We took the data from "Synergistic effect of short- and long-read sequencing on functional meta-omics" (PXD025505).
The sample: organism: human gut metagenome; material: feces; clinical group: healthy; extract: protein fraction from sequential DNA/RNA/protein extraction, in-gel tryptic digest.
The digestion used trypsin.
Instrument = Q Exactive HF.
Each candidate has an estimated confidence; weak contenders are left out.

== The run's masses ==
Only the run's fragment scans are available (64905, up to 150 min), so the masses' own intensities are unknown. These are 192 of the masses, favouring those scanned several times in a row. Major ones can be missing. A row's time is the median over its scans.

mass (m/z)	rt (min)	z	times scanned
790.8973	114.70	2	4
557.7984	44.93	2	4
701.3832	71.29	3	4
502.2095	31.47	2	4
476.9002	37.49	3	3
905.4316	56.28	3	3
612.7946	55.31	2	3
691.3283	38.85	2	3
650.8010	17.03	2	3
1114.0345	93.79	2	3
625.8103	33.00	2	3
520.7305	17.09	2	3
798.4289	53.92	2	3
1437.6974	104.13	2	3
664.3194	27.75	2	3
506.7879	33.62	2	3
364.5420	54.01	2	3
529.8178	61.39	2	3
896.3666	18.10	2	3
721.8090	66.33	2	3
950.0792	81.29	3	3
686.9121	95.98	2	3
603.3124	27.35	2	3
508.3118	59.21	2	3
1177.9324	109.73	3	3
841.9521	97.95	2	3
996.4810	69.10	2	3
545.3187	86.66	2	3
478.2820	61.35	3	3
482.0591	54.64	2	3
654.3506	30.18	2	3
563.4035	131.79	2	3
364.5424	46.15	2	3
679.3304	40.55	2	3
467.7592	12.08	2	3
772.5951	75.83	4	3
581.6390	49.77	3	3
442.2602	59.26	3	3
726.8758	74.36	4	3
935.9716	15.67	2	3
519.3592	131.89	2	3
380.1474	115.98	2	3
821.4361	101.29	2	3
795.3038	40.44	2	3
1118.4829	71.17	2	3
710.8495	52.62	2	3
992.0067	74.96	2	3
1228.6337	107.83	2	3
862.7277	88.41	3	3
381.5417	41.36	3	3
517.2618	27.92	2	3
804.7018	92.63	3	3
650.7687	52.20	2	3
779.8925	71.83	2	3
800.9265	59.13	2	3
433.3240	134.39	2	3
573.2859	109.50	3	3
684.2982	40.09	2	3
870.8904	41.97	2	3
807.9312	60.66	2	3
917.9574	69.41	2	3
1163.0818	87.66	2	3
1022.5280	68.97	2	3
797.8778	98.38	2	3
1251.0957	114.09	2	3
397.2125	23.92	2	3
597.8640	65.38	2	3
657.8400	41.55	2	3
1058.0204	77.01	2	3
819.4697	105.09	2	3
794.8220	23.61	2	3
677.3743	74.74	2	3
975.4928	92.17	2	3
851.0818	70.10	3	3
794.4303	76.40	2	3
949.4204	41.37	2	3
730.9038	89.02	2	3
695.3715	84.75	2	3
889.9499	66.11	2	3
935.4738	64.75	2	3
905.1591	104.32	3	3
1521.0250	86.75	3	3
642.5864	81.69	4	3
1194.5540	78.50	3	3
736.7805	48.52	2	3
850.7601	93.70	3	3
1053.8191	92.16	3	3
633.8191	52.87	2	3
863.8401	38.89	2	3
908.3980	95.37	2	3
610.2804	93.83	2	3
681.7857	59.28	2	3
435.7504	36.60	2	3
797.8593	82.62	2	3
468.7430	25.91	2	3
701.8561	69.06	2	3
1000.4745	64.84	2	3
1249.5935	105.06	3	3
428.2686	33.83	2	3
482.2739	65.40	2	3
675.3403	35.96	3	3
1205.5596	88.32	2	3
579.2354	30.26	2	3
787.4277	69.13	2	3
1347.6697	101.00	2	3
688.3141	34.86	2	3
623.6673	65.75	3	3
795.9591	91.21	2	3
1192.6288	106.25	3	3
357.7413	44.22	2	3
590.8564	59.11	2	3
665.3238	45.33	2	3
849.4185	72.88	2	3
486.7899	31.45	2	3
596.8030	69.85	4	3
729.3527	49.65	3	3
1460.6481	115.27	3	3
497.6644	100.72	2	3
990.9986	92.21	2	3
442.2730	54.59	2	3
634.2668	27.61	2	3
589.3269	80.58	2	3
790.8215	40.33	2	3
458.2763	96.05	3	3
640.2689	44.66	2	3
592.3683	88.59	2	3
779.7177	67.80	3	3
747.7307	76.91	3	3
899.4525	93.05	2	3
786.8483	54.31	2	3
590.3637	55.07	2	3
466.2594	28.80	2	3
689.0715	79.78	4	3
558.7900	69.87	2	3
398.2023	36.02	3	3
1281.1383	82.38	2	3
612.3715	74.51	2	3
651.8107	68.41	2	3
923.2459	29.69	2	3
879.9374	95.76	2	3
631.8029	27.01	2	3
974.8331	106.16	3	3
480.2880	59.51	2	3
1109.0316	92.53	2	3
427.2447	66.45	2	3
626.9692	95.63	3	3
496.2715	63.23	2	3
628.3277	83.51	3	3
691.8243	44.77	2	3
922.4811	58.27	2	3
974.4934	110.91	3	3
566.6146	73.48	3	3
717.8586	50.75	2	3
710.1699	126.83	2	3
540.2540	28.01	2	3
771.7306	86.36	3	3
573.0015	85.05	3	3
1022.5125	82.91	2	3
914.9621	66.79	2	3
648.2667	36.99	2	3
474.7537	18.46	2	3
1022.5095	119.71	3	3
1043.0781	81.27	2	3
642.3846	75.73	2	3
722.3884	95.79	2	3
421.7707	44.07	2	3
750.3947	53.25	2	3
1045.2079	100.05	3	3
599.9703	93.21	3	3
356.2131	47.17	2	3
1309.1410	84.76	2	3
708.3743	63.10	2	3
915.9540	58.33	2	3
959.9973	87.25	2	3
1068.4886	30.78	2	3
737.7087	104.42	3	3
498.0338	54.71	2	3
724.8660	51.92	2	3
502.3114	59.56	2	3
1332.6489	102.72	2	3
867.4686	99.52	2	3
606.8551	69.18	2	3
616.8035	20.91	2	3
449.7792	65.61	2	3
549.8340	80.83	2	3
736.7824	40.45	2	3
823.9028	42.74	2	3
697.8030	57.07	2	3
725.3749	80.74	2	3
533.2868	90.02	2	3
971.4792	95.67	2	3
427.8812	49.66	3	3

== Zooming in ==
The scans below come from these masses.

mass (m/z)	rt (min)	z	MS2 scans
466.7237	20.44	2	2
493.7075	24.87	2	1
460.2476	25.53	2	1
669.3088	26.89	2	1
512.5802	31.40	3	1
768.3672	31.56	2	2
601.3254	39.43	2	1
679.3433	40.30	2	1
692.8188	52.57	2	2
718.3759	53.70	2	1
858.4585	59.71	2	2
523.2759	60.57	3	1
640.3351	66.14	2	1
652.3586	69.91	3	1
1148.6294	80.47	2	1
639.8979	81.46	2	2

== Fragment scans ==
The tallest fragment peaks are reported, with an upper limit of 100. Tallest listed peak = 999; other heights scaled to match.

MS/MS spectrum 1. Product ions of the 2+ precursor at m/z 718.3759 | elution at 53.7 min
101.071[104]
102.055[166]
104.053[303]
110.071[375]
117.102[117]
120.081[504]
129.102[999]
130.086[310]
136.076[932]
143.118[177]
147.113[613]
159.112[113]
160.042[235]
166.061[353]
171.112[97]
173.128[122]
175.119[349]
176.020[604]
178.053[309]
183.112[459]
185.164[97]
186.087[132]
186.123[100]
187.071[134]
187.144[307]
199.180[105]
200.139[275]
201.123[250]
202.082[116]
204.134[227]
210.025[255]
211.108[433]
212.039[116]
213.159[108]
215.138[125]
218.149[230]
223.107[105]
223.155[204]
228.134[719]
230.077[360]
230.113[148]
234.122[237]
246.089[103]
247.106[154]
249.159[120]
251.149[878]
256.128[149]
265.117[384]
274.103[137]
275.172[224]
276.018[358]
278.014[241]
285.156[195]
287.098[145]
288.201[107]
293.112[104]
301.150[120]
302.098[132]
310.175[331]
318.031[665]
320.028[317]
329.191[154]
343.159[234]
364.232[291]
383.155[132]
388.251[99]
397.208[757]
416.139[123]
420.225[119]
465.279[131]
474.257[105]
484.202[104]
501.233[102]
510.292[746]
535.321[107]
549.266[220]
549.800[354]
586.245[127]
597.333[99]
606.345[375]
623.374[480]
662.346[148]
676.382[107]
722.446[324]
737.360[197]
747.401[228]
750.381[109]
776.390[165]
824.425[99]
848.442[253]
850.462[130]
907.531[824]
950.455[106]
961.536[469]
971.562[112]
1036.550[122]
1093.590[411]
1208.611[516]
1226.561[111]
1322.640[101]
Assignment: LNDGEGQVILSYK, very strong, 99%
Matched peaks: 101.07 = immonium Q, 102.06 = immonium E, 129.10 = y1-H2O, 130.09 = y1-NH3, 136.08 = immonium Y, 147.11 = y1, 200.14 = a2, 211.11 = b2-NH3, 228.13 = b2, 285.16 = GQV internal, 287.10 = NDG internal, 302.10 = DGE internal, 310.18 = y2, 343.16 = b3, 383.16 = b4-NH3, 397.21 = y3, 416.14 = NDGE internal, 510.29 = y4, 586.25 = b6, 606.35 = y5-NH3, 623.37 = y5, 722.45 = y6, 907.53 = y8, 1036.55 = y9, 1093.59 = y10, 1208.61 = y11, 1322.64 = y12

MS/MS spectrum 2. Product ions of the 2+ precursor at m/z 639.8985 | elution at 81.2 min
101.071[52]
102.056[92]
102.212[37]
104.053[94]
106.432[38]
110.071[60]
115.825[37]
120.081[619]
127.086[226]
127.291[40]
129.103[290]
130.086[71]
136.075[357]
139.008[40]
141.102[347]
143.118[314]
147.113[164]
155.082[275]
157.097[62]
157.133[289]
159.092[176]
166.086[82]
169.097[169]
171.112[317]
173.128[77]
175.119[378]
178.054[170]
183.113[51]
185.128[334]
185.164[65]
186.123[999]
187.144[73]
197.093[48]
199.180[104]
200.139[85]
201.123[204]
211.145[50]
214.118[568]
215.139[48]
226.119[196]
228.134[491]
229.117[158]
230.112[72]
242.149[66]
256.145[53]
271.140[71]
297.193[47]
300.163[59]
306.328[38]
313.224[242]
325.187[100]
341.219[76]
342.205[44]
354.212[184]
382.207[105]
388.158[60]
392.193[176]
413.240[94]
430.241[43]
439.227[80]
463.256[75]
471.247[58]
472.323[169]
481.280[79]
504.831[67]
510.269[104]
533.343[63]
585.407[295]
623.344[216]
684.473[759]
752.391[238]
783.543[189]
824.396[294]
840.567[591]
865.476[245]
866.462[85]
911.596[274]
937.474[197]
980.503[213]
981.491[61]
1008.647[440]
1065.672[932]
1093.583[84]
Assignment: NVGPAGVVIAIIR, very strong, 99%
Matched peaks: 175.12 = y1, 186.12 = a2, 197.09 = b2-NH3, 214.12 = b2, 226.12 = GPA internal, 228.13 = AGV internal, 271.14 = b3, 325.19 = VGPA internal, 439.23 = b5, 472.32 = y4, 504.83 = y10^2+, 533.34 = y11^2+, 585.41 = y5, 684.47 = y6, 783.54 = y7, 840.57 = y8, 911.60 = y9, 1008.65 = y10, 1065.67 = y11

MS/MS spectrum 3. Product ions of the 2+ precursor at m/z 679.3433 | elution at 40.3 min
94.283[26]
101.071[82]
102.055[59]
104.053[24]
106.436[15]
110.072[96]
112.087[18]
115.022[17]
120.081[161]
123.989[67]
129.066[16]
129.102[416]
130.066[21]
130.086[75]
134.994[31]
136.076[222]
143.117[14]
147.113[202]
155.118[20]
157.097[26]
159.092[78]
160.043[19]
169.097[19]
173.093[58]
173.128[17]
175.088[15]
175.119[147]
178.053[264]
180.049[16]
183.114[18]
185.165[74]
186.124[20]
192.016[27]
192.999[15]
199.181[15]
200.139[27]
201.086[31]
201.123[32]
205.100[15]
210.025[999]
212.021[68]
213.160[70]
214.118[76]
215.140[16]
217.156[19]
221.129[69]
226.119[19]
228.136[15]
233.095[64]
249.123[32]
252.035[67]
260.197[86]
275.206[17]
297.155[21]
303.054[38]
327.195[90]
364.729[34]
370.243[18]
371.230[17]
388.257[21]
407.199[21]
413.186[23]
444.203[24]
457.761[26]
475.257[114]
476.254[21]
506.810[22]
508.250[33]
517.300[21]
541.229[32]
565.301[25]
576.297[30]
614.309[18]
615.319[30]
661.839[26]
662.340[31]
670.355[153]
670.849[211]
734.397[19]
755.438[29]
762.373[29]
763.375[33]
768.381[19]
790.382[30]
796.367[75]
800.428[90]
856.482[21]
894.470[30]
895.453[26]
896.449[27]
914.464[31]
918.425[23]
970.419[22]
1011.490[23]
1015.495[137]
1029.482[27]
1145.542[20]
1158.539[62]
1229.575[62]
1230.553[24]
Assignment: KAEDNPWEQLK, very strong, 99%
Matched peaks: 101.07 = immonium Q, 102.06 = immonium E, 129.10 = y1-H2O, 130.09 = y1-NH3, 147.11 = y1, 159.09 = immonium W, 183.11 = b2-NH3, 200.14 = b2, 260.20 = y2, 370.24 = y3-H2O, 371.23 = y3-NH3, 388.26 = y3, 444.20 = b4, 517.30 = y4, 541.23 = b5-NH3, 800.43 = y6, 896.45 = y7-H2O, 914.46 = y7, 970.42 = b8, 1011.49 = y8-H2O, 1029.48 = y8, 1158.54 = y9, 1229.58 = y10

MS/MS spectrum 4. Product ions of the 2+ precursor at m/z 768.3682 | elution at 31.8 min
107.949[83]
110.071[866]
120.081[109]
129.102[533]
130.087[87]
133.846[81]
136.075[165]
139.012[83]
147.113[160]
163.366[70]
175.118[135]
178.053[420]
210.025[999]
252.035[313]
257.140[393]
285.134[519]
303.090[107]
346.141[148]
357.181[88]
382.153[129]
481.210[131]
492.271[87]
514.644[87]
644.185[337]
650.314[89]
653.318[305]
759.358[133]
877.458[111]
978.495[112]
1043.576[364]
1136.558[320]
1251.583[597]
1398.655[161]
Assignment: HFDGTTGAVYASPGR, very strong, 99%
Matched peaks: 110.07 = immonium H, 120.08 = immonium F, 136.08 = immonium Y, 175.12 = y1, 257.14 = a2, 285.13 = b2, 382.15 = b3-H2O, 650.31 = y6, 759.36 = parent-H2O^2+, 877.46 = y9, 978.50 = y10, 1136.56 = y12, 1251.58 = y13, 1398.66 = y14

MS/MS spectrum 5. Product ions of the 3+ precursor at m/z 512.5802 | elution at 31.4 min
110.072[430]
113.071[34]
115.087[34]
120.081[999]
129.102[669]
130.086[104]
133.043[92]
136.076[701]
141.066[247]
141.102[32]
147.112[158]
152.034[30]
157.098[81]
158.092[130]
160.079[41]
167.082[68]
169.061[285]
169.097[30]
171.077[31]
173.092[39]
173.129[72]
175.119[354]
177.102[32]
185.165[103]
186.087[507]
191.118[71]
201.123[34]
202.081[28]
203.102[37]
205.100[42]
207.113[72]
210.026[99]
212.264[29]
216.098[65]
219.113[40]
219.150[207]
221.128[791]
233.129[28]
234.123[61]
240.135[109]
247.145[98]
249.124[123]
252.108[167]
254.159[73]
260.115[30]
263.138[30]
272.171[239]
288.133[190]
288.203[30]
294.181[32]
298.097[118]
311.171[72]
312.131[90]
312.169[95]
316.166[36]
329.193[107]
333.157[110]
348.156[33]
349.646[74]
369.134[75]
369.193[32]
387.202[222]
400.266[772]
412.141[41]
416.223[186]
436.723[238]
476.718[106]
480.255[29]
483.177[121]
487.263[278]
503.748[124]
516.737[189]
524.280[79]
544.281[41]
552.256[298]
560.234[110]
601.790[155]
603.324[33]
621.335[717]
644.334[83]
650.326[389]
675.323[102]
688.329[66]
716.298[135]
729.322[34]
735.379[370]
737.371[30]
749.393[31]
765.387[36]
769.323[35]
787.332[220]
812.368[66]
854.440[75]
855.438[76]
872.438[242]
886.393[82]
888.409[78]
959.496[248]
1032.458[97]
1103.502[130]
Assignment: HFDGTTGAVYASPGR, very strong, 98%
Matched peaks: 110.07 = immonium H, 120.08 = immonium F, 136.08 = immonium Y, 158.09 = y1-NH3, 175.12 = y1, 312.17 = y3-NH3, 329.19 = y3, 349.65 = b7-H2O^2+, 416.22 = y4, 487.26 = y5, 650.33 = y6, 716.30 = b7, 749.39 = y7, 769.32 = b8-H2O, 787.33 = b8, 886.39 = b9

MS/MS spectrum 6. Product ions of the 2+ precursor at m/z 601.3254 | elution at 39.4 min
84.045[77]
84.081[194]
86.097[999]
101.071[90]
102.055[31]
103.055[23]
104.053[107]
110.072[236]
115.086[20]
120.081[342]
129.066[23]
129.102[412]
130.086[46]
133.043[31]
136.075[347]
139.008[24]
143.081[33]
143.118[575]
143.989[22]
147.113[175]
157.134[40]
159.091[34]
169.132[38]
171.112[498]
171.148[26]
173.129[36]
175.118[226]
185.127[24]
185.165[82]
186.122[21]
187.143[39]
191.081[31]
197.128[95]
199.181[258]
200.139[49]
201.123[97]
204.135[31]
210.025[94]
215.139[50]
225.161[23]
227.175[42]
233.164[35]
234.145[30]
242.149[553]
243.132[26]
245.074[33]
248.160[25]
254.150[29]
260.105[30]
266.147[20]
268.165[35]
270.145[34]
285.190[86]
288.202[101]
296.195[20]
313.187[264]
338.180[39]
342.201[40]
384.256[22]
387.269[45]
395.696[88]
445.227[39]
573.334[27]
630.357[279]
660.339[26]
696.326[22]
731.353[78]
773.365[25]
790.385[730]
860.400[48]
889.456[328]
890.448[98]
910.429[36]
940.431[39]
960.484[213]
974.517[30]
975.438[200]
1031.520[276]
Assignment: AVAAVC(+57.02)GGEVLR, strong, 90%
Matched peaks: 84.05 = immonium E-H2O, 86.10 = immonium L/I, 102.06 = immonium E, 115.09 = AA-CO internal, 133.04 = immonium C(cam), 143.08 = AA internal, 143.12 = a2, 171.11 = b2, 175.12 = y1, 242.15 = b3, 260.11 = VC(+57.02) internal, 285.19 = a4, 288.20 = y2, 313.19 = b4, 342.20 = EVL internal, 387.27 = y3, 395.70 = y7^2+, 445.23 = y8^2+, 573.33 = y5, 630.36 = y6, 773.37 = y7-NH3, 790.39 = y7, 889.46 = y8, 960.48 = y9, 1031.52 = y10

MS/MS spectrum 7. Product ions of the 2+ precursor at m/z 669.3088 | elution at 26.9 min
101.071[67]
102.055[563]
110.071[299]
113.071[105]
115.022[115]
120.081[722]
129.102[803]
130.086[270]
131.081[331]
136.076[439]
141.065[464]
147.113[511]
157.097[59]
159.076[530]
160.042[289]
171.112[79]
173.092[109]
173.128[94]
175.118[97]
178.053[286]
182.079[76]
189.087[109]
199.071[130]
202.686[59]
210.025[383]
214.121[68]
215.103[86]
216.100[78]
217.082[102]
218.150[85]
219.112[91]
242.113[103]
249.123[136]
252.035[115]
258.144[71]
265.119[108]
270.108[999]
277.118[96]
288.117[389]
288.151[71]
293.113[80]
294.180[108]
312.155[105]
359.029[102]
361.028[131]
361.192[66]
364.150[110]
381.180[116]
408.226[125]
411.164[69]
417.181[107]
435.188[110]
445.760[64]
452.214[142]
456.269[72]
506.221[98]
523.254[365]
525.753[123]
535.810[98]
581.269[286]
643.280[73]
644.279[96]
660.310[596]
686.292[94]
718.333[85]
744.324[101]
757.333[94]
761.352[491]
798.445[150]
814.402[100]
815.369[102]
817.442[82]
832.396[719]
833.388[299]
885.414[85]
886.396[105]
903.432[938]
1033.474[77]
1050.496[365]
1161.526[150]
Assignment: ASEFAATHDNFK, very strong, 99%
Matched peaks: 102.06 = immonium E, 110.07 = immonium H, 120.08 = immonium F, 129.10 = y1-H2O, 130.09 = y1-NH3, 131.08 = a2, 141.07 = b2-H2O, 147.11 = y1, 159.08 = b2, 173.09 = AT internal, 189.09 = SE-CO internal, 199.07 = SE-H2O internal, 217.08 = SE internal, 219.11 = FA internal, 249.12 = EF-CO internal, 270.11 = b3-H2O, 277.12 = EF internal, 288.12 = b3, 294.18 = y2, 364.15 = SEF internal, 381.18 = y6^2+, 408.23 = y3, 417.18 = b4-H2O, 435.19 = b4, 452.21 = y8^2+, 506.22 = b5, 523.25 = y4, 525.75 = y9^2+, 581.27 = y10-H2O^2+, 643.28 = y5-NH3, 660.31 = y5, 744.32 = y6-NH3, 761.35 = y6, 815.37 = b8, 832.40 = y7, 885.41 = y8-H2O, 886.40 = y8-NH3, 903.43 = y8, 1033.47 = y9-NH3, 1050.50 = y9, 1161.53 = y10-H2O

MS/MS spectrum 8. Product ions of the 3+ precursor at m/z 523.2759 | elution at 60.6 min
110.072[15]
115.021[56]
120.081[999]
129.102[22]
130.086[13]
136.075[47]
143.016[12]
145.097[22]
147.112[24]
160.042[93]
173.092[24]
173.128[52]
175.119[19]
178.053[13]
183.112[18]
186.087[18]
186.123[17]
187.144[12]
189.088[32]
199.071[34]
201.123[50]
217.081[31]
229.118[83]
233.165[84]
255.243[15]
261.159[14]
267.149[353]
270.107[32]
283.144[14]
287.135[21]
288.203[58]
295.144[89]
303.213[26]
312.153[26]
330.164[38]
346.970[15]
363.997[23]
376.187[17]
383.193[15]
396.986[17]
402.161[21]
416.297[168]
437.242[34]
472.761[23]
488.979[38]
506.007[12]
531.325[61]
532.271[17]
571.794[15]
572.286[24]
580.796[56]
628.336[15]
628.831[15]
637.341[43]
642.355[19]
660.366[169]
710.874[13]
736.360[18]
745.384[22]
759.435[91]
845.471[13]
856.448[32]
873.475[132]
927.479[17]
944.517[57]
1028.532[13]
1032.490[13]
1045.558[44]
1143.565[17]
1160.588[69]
Assignment: FFIDTANVDEIRK, strong, 95%
Matched peaks: 120.08 = immonium F, 129.10 = y1-H2O, 130.09 = y1-NH3, 145.10 = TA-CO internal, 147.11 = y1, 173.09 = TA internal, 186.09 = AN internal, 189.09 = DT-CO internal, 199.07 = DT-H2O internal, 201.12 = ID-CO internal, 217.08 = DT internal, 229.12 = ID internal, 233.17 = FI-CO internal, 261.16 = FI internal, 267.15 = a2, 287.14 = TAN internal, 295.14 = b2, 303.21 = y2, 312.15 = IDT-H2O internal, 330.16 = IDT internal, 376.19 = FID internal, 402.16 = DTAN internal, 416.30 = y3, 437.24 = y7^2+, 472.76 = y8^2+, 571.79 = y10-H2O^2+, 572.29 = y10-NH3^2+, 580.80 = y10^2+, 628.34 = y11-H2O^2+, 628.83 = y11-NH3^2+, 637.34 = y11^2+, 642.36 = y5-H2O, 660.37 = y5, 710.87 = y12^2+, 759.44 = y6, 856.45 = y7-NH3, 873.48 = y7, 927.48 = y8-NH3, 944.52 = y8, 1028.53 = y9-NH3, 1045.56 = y9, 1143.57 = y10-NH3, 1160.59 = y10

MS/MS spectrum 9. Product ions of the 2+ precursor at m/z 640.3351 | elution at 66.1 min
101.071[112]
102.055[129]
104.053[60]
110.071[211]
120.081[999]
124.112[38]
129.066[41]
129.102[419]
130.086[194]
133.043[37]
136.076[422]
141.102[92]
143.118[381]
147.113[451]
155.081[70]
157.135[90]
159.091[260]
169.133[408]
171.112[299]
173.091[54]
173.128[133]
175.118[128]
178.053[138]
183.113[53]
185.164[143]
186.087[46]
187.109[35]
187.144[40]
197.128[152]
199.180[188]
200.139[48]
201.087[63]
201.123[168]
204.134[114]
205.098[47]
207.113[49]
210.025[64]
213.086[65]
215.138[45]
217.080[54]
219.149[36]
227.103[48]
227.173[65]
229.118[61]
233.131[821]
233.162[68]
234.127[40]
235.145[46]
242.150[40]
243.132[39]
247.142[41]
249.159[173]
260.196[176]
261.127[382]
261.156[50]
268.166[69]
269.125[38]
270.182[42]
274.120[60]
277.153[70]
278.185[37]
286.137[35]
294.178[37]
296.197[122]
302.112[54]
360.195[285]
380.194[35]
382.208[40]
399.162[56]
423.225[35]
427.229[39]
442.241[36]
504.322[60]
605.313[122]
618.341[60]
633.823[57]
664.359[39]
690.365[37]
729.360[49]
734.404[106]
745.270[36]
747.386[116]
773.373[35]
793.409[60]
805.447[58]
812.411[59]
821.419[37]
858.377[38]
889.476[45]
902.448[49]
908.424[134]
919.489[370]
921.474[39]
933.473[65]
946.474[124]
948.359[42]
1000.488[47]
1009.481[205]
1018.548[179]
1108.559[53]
Assignment: GLVTDEIQEFK selected as M+1, very strong, 99%
Matched peaks: 101.07 = immonium Q, 102.06 = immonium E, 120.08 = immonium F, 129.10 = y1-H2O, 130.09 = y1-NH3, 143.12 = a2, 147.11 = y1, 171.11 = b2, 270.18 = b3, 277.15 = y2-NH3, 294.18 = y2, 423.23 = y3, 664.36 = y5, 793.41 = y6, 908.42 = y7, 1009.48 = y8, 1108.56 = y9

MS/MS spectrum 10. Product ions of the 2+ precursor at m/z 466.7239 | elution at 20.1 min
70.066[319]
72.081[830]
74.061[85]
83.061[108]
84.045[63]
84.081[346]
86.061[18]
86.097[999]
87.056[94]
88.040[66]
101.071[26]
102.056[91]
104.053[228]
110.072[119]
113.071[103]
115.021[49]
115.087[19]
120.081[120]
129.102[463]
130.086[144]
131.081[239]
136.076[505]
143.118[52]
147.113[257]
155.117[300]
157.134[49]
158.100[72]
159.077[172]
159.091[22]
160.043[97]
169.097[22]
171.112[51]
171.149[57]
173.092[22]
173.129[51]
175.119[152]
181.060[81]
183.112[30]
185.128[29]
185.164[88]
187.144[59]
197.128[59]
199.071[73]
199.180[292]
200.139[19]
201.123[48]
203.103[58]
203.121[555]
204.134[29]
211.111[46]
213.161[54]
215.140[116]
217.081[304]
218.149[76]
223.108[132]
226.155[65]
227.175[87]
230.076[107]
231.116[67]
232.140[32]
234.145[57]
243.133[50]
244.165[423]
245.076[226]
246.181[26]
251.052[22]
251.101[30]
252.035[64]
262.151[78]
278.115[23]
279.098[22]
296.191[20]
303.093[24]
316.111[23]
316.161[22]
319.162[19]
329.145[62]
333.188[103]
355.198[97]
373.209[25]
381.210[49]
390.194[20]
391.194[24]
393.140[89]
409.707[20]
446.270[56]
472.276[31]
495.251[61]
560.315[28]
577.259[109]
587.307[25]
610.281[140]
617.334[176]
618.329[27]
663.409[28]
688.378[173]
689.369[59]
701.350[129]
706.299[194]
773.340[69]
Assignment: DEAGNITGR, very strong, 99%
Matched peaks: 74.06 = immonium T, 84.05 = immonium E-H2O, 86.10 = immonium L/I, 87.06 = immonium N, 88.04 = a1, 102.06 = immonium E, 175.12 = y1, 217.08 = a2, 232.14 = y2, 245.08 = b2, 316.11 = b3, 316.16 = y3-NH3, 333.19 = y3, 446.27 = y4, 560.32 = y5, 617.33 = y6, 688.38 = y7
Probable second peptide in the scan: VMNDVEPK, charge 2, m/z 466.23; its peaks: 147.11 = y1, 231.12 = b2, 244.17 = y2, 373.21 = y3, 472.28 = y4, 587.31 = y5, 701.35 = y6

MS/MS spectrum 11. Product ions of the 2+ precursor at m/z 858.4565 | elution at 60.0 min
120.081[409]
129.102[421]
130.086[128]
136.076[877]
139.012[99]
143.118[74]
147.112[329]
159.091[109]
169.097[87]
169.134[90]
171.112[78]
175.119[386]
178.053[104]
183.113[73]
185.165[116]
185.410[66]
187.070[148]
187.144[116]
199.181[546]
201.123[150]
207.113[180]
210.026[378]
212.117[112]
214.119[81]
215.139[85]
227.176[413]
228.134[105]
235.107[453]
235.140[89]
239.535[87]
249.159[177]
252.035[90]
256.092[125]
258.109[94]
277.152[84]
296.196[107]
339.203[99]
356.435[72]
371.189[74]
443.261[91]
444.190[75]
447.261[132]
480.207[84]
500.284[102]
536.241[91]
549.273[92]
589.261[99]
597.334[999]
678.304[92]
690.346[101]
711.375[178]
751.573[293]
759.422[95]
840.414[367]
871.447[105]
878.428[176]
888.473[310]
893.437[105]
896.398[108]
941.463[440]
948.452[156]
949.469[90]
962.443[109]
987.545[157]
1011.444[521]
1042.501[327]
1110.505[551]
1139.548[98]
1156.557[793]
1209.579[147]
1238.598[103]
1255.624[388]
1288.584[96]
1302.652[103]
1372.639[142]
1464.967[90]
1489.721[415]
Assignment: IISFVNTTENPPVER, very strong, 99%
Matched peaks: 120.08 = immonium F, 175.12 = y1, 199.18 = a2, 227.18 = b2, 296.20 = b3-H2O, 443.26 = b4-H2O, 447.26 = ISFV internal, 500.28 = y4, 597.33 = y5, 711.38 = y6, 840.41 = y7, 941.46 = y8, 1042.50 = y9, 1156.56 = y10, 1238.60 = y11-NH3, 1255.62 = y11, 1489.72 = y13

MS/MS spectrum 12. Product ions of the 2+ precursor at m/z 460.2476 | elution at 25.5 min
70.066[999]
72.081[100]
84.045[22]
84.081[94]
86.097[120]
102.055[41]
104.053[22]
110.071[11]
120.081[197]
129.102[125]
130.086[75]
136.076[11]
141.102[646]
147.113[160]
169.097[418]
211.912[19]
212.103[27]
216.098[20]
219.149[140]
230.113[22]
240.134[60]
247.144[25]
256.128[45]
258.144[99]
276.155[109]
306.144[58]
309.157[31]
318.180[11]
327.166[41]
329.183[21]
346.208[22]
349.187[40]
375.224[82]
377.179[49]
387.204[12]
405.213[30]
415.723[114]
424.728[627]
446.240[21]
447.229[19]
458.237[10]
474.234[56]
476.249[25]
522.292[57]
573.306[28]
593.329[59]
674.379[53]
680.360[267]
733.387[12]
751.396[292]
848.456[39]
Assignment: APASAFVEK, very strong, 99%
Matched peaks: 70.07 = immonium P, 72.08 = immonium V, 84.05 = immonium E-H2O, 84.08 = immonium K-NH3, 102.06 = immonium E, 120.08 = immonium F, 129.10 = y1-H2O, 130.09 = y1-NH3, 141.10 = a2, 147.11 = y1, 169.10 = b2, 212.10 = ASA-H2O internal, 219.15 = FV-CO internal, 230.11 = ASA internal, 240.13 = b3, 247.14 = FV internal, 256.13 = PAS internal, 258.14 = y2-H2O, 276.16 = y2, 306.14 = SAF internal, 309.16 = b4-H2O, 318.18 = AFV internal, 327.17 = b4, 375.22 = y3, 377.18 = ASAF internal, 405.21 = SAFV internal, 415.72 = y8-H2O^2+, 424.73 = y8^2+, 474.23 = PASAF internal, 522.29 = y4, 573.31 = PASAFV internal, 593.33 = y5, 680.36 = y6, 733.39 = y7-H2O, 751.40 = y7, 848.46 = y8

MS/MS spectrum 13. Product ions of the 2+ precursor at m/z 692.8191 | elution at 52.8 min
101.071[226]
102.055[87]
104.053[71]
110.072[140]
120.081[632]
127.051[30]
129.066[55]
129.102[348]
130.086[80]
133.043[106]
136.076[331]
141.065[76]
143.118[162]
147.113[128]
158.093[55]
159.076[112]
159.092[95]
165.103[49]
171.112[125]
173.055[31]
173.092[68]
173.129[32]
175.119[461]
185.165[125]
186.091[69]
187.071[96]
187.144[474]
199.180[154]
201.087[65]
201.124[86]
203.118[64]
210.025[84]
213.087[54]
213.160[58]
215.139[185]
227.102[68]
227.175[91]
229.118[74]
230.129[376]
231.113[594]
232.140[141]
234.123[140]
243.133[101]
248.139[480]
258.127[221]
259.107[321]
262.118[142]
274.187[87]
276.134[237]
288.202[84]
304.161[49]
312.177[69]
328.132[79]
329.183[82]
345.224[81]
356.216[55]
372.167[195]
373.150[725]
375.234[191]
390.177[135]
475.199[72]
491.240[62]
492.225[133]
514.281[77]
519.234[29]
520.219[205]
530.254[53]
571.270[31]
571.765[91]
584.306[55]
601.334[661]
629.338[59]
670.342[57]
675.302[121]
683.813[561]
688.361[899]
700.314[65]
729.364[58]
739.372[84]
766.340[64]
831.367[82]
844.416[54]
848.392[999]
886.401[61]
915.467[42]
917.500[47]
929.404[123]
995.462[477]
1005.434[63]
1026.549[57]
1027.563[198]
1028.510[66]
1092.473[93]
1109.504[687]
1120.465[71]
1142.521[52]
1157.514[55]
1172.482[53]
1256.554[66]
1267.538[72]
Assignment: QFNFC(+57.02)SPETVR, very strong, 99%
Matched peaks: 101.07 = a1, 102.06 = immonium E, 120.08 = immonium F, 133.04 = immonium C(cam), 158.09 = y1-NH3, 173.13 = TV-CO internal, 175.12 = y1, 201.12 = TV internal, 227.10 = PE internal, 234.12 = FN-CO internal, 248.14 = a2, 258.13 = b2-H2O, 259.11 = b2-NH3, 262.12 = FN internal, 274.19 = y2, 276.13 = b2, 372.17 = b3-H2O, 373.15 = b3-NH3, 375.23 = y3, 390.18 = b3, 519.23 = b4-H2O, 520.22 = b4-NH3, 584.31 = y5-NH3, 601.33 = y5, 683.81 = parent-H2O^2+, 688.36 = y6, 831.37 = y7-NH3, 848.39 = y7, 995.46 = y8, 1092.47 = y9-NH3, 1109.50 = y9

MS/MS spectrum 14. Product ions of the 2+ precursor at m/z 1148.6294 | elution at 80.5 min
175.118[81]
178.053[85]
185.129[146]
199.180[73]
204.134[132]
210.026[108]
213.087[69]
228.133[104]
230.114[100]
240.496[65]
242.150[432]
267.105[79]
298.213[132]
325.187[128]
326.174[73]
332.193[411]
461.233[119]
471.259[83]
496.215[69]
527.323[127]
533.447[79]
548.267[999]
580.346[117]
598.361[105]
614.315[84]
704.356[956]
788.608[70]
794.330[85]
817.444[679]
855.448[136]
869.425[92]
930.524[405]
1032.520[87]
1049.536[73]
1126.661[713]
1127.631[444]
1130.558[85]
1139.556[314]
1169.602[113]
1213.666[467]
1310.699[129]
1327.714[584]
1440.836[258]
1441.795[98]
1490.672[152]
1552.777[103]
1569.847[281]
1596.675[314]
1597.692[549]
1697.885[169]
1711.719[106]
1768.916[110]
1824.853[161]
Assignment: ALATQIQNAAVPALWIQTETR selected as M+1, very weak, 35% or something unlisted, moderate, 65%
Matched peaks: 175.12 = y1, 185.13 = b2, 580.35 = b6-H2O, 598.36 = b6, 1569.85 = y14, 1697.89 = y15

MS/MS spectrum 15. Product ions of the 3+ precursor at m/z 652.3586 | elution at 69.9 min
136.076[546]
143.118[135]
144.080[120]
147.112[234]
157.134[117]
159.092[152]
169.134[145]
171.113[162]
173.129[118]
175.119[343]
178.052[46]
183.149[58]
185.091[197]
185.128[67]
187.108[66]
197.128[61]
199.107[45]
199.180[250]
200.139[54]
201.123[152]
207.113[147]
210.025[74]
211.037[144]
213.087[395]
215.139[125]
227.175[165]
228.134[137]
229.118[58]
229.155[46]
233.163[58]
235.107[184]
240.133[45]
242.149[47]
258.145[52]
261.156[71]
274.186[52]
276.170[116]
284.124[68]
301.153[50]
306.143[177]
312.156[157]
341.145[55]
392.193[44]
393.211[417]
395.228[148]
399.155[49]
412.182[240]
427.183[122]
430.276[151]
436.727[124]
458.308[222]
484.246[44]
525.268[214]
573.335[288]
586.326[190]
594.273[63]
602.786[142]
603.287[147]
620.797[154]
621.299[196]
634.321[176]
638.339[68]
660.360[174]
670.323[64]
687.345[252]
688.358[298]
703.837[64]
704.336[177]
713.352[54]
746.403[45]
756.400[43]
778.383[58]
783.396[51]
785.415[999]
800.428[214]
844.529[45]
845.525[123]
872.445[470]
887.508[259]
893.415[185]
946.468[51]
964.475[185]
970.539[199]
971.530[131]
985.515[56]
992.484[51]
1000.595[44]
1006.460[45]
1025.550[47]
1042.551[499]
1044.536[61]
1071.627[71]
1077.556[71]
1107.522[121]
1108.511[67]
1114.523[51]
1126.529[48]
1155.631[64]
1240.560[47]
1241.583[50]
Assignment: FKPDAQIIGLSPDEAVVR, very strong, 99%
Matched peaks: 175.12 = y1, 240.13 = GLS-H2O internal, 258.15 = GLS internal, 274.19 = y2, 276.17 = b2, 284.12 = PDA internal, 393.21 = y7^2+, 412.18 = PDAQ internal, 436.73 = y8^2+, 525.27 = PDAQI internal, 573.34 = y5, 670.32 = b6-NH3, 687.35 = b6, 688.36 = y6, 783.40 = b7-NH3, 785.42 = y7, 800.43 = b7, 872.45 = y8, 970.54 = b9, 1042.55 = y10, 1155.63 = y11

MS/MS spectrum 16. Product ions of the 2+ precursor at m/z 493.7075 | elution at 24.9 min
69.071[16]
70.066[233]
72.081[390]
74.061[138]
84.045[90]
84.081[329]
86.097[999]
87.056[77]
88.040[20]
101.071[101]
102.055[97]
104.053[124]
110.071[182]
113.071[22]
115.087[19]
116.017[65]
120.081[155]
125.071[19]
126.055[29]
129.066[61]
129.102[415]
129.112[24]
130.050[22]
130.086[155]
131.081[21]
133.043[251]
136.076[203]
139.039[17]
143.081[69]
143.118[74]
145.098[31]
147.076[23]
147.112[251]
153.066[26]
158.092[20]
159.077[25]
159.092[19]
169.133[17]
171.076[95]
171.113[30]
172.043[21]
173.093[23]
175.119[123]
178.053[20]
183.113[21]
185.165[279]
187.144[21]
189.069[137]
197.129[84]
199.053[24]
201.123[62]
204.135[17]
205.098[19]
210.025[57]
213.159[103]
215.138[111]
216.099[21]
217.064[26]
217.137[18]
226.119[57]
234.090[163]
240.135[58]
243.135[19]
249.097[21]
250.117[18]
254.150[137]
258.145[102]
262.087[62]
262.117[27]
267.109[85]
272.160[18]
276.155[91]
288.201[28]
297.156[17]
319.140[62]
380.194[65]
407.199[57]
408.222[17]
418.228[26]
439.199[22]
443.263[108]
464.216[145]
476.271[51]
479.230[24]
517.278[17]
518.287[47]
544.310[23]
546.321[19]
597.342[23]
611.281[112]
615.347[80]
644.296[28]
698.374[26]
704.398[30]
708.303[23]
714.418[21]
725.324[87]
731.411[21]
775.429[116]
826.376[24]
Assignment: C(+57.02)TNFGMEK, very strong, 99%
Matched peaks: 74.06 = immonium T, 84.05 = immonium E-H2O, 84.08 = immonium K-NH3, 87.06 = immonium N, 102.06 = immonium E, 104.05 = immonium M, 120.08 = immonium F, 129.10 = y1-H2O, 130.09 = y1-NH3, 133.04 = a1, 147.11 = y1, 234.09 = a2, 258.15 = y2-H2O, 262.09 = b2, 276.16 = y2, 319.14 = NFG internal, 407.20 = y3, 464.22 = y4, 611.28 = y5, 708.30 = y6-NH3, 725.32 = y6, 826.38 = y7

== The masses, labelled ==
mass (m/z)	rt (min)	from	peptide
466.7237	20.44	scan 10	DEAGNITGR
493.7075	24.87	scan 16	C(+57.02)TNFGMEK
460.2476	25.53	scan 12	APASAFVEK
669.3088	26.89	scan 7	ASEFAATHDNFK
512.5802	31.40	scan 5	HFDGTTGAVYASPGR
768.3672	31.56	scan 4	HFDGTTGAVYASPGR
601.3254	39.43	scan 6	AVAAVC(+57.02)GGEVLR
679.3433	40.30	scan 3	KAEDNPWEQLK
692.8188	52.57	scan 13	QFNFC(+57.02)SPETVR
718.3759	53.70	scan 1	LNDGEGQVILSYK
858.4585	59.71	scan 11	IISFVNTTENPPVER
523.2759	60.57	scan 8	FFIDTANVDEIRK
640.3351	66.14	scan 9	GLVTDEIQEFK selected as M+1
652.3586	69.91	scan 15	FKPDAQIIGLSPDEAVVR
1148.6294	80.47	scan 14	ALATQIQNAAVPALWIQTETR selected as M+1 (only a guess)
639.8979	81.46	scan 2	NVGPAGVVIAIIR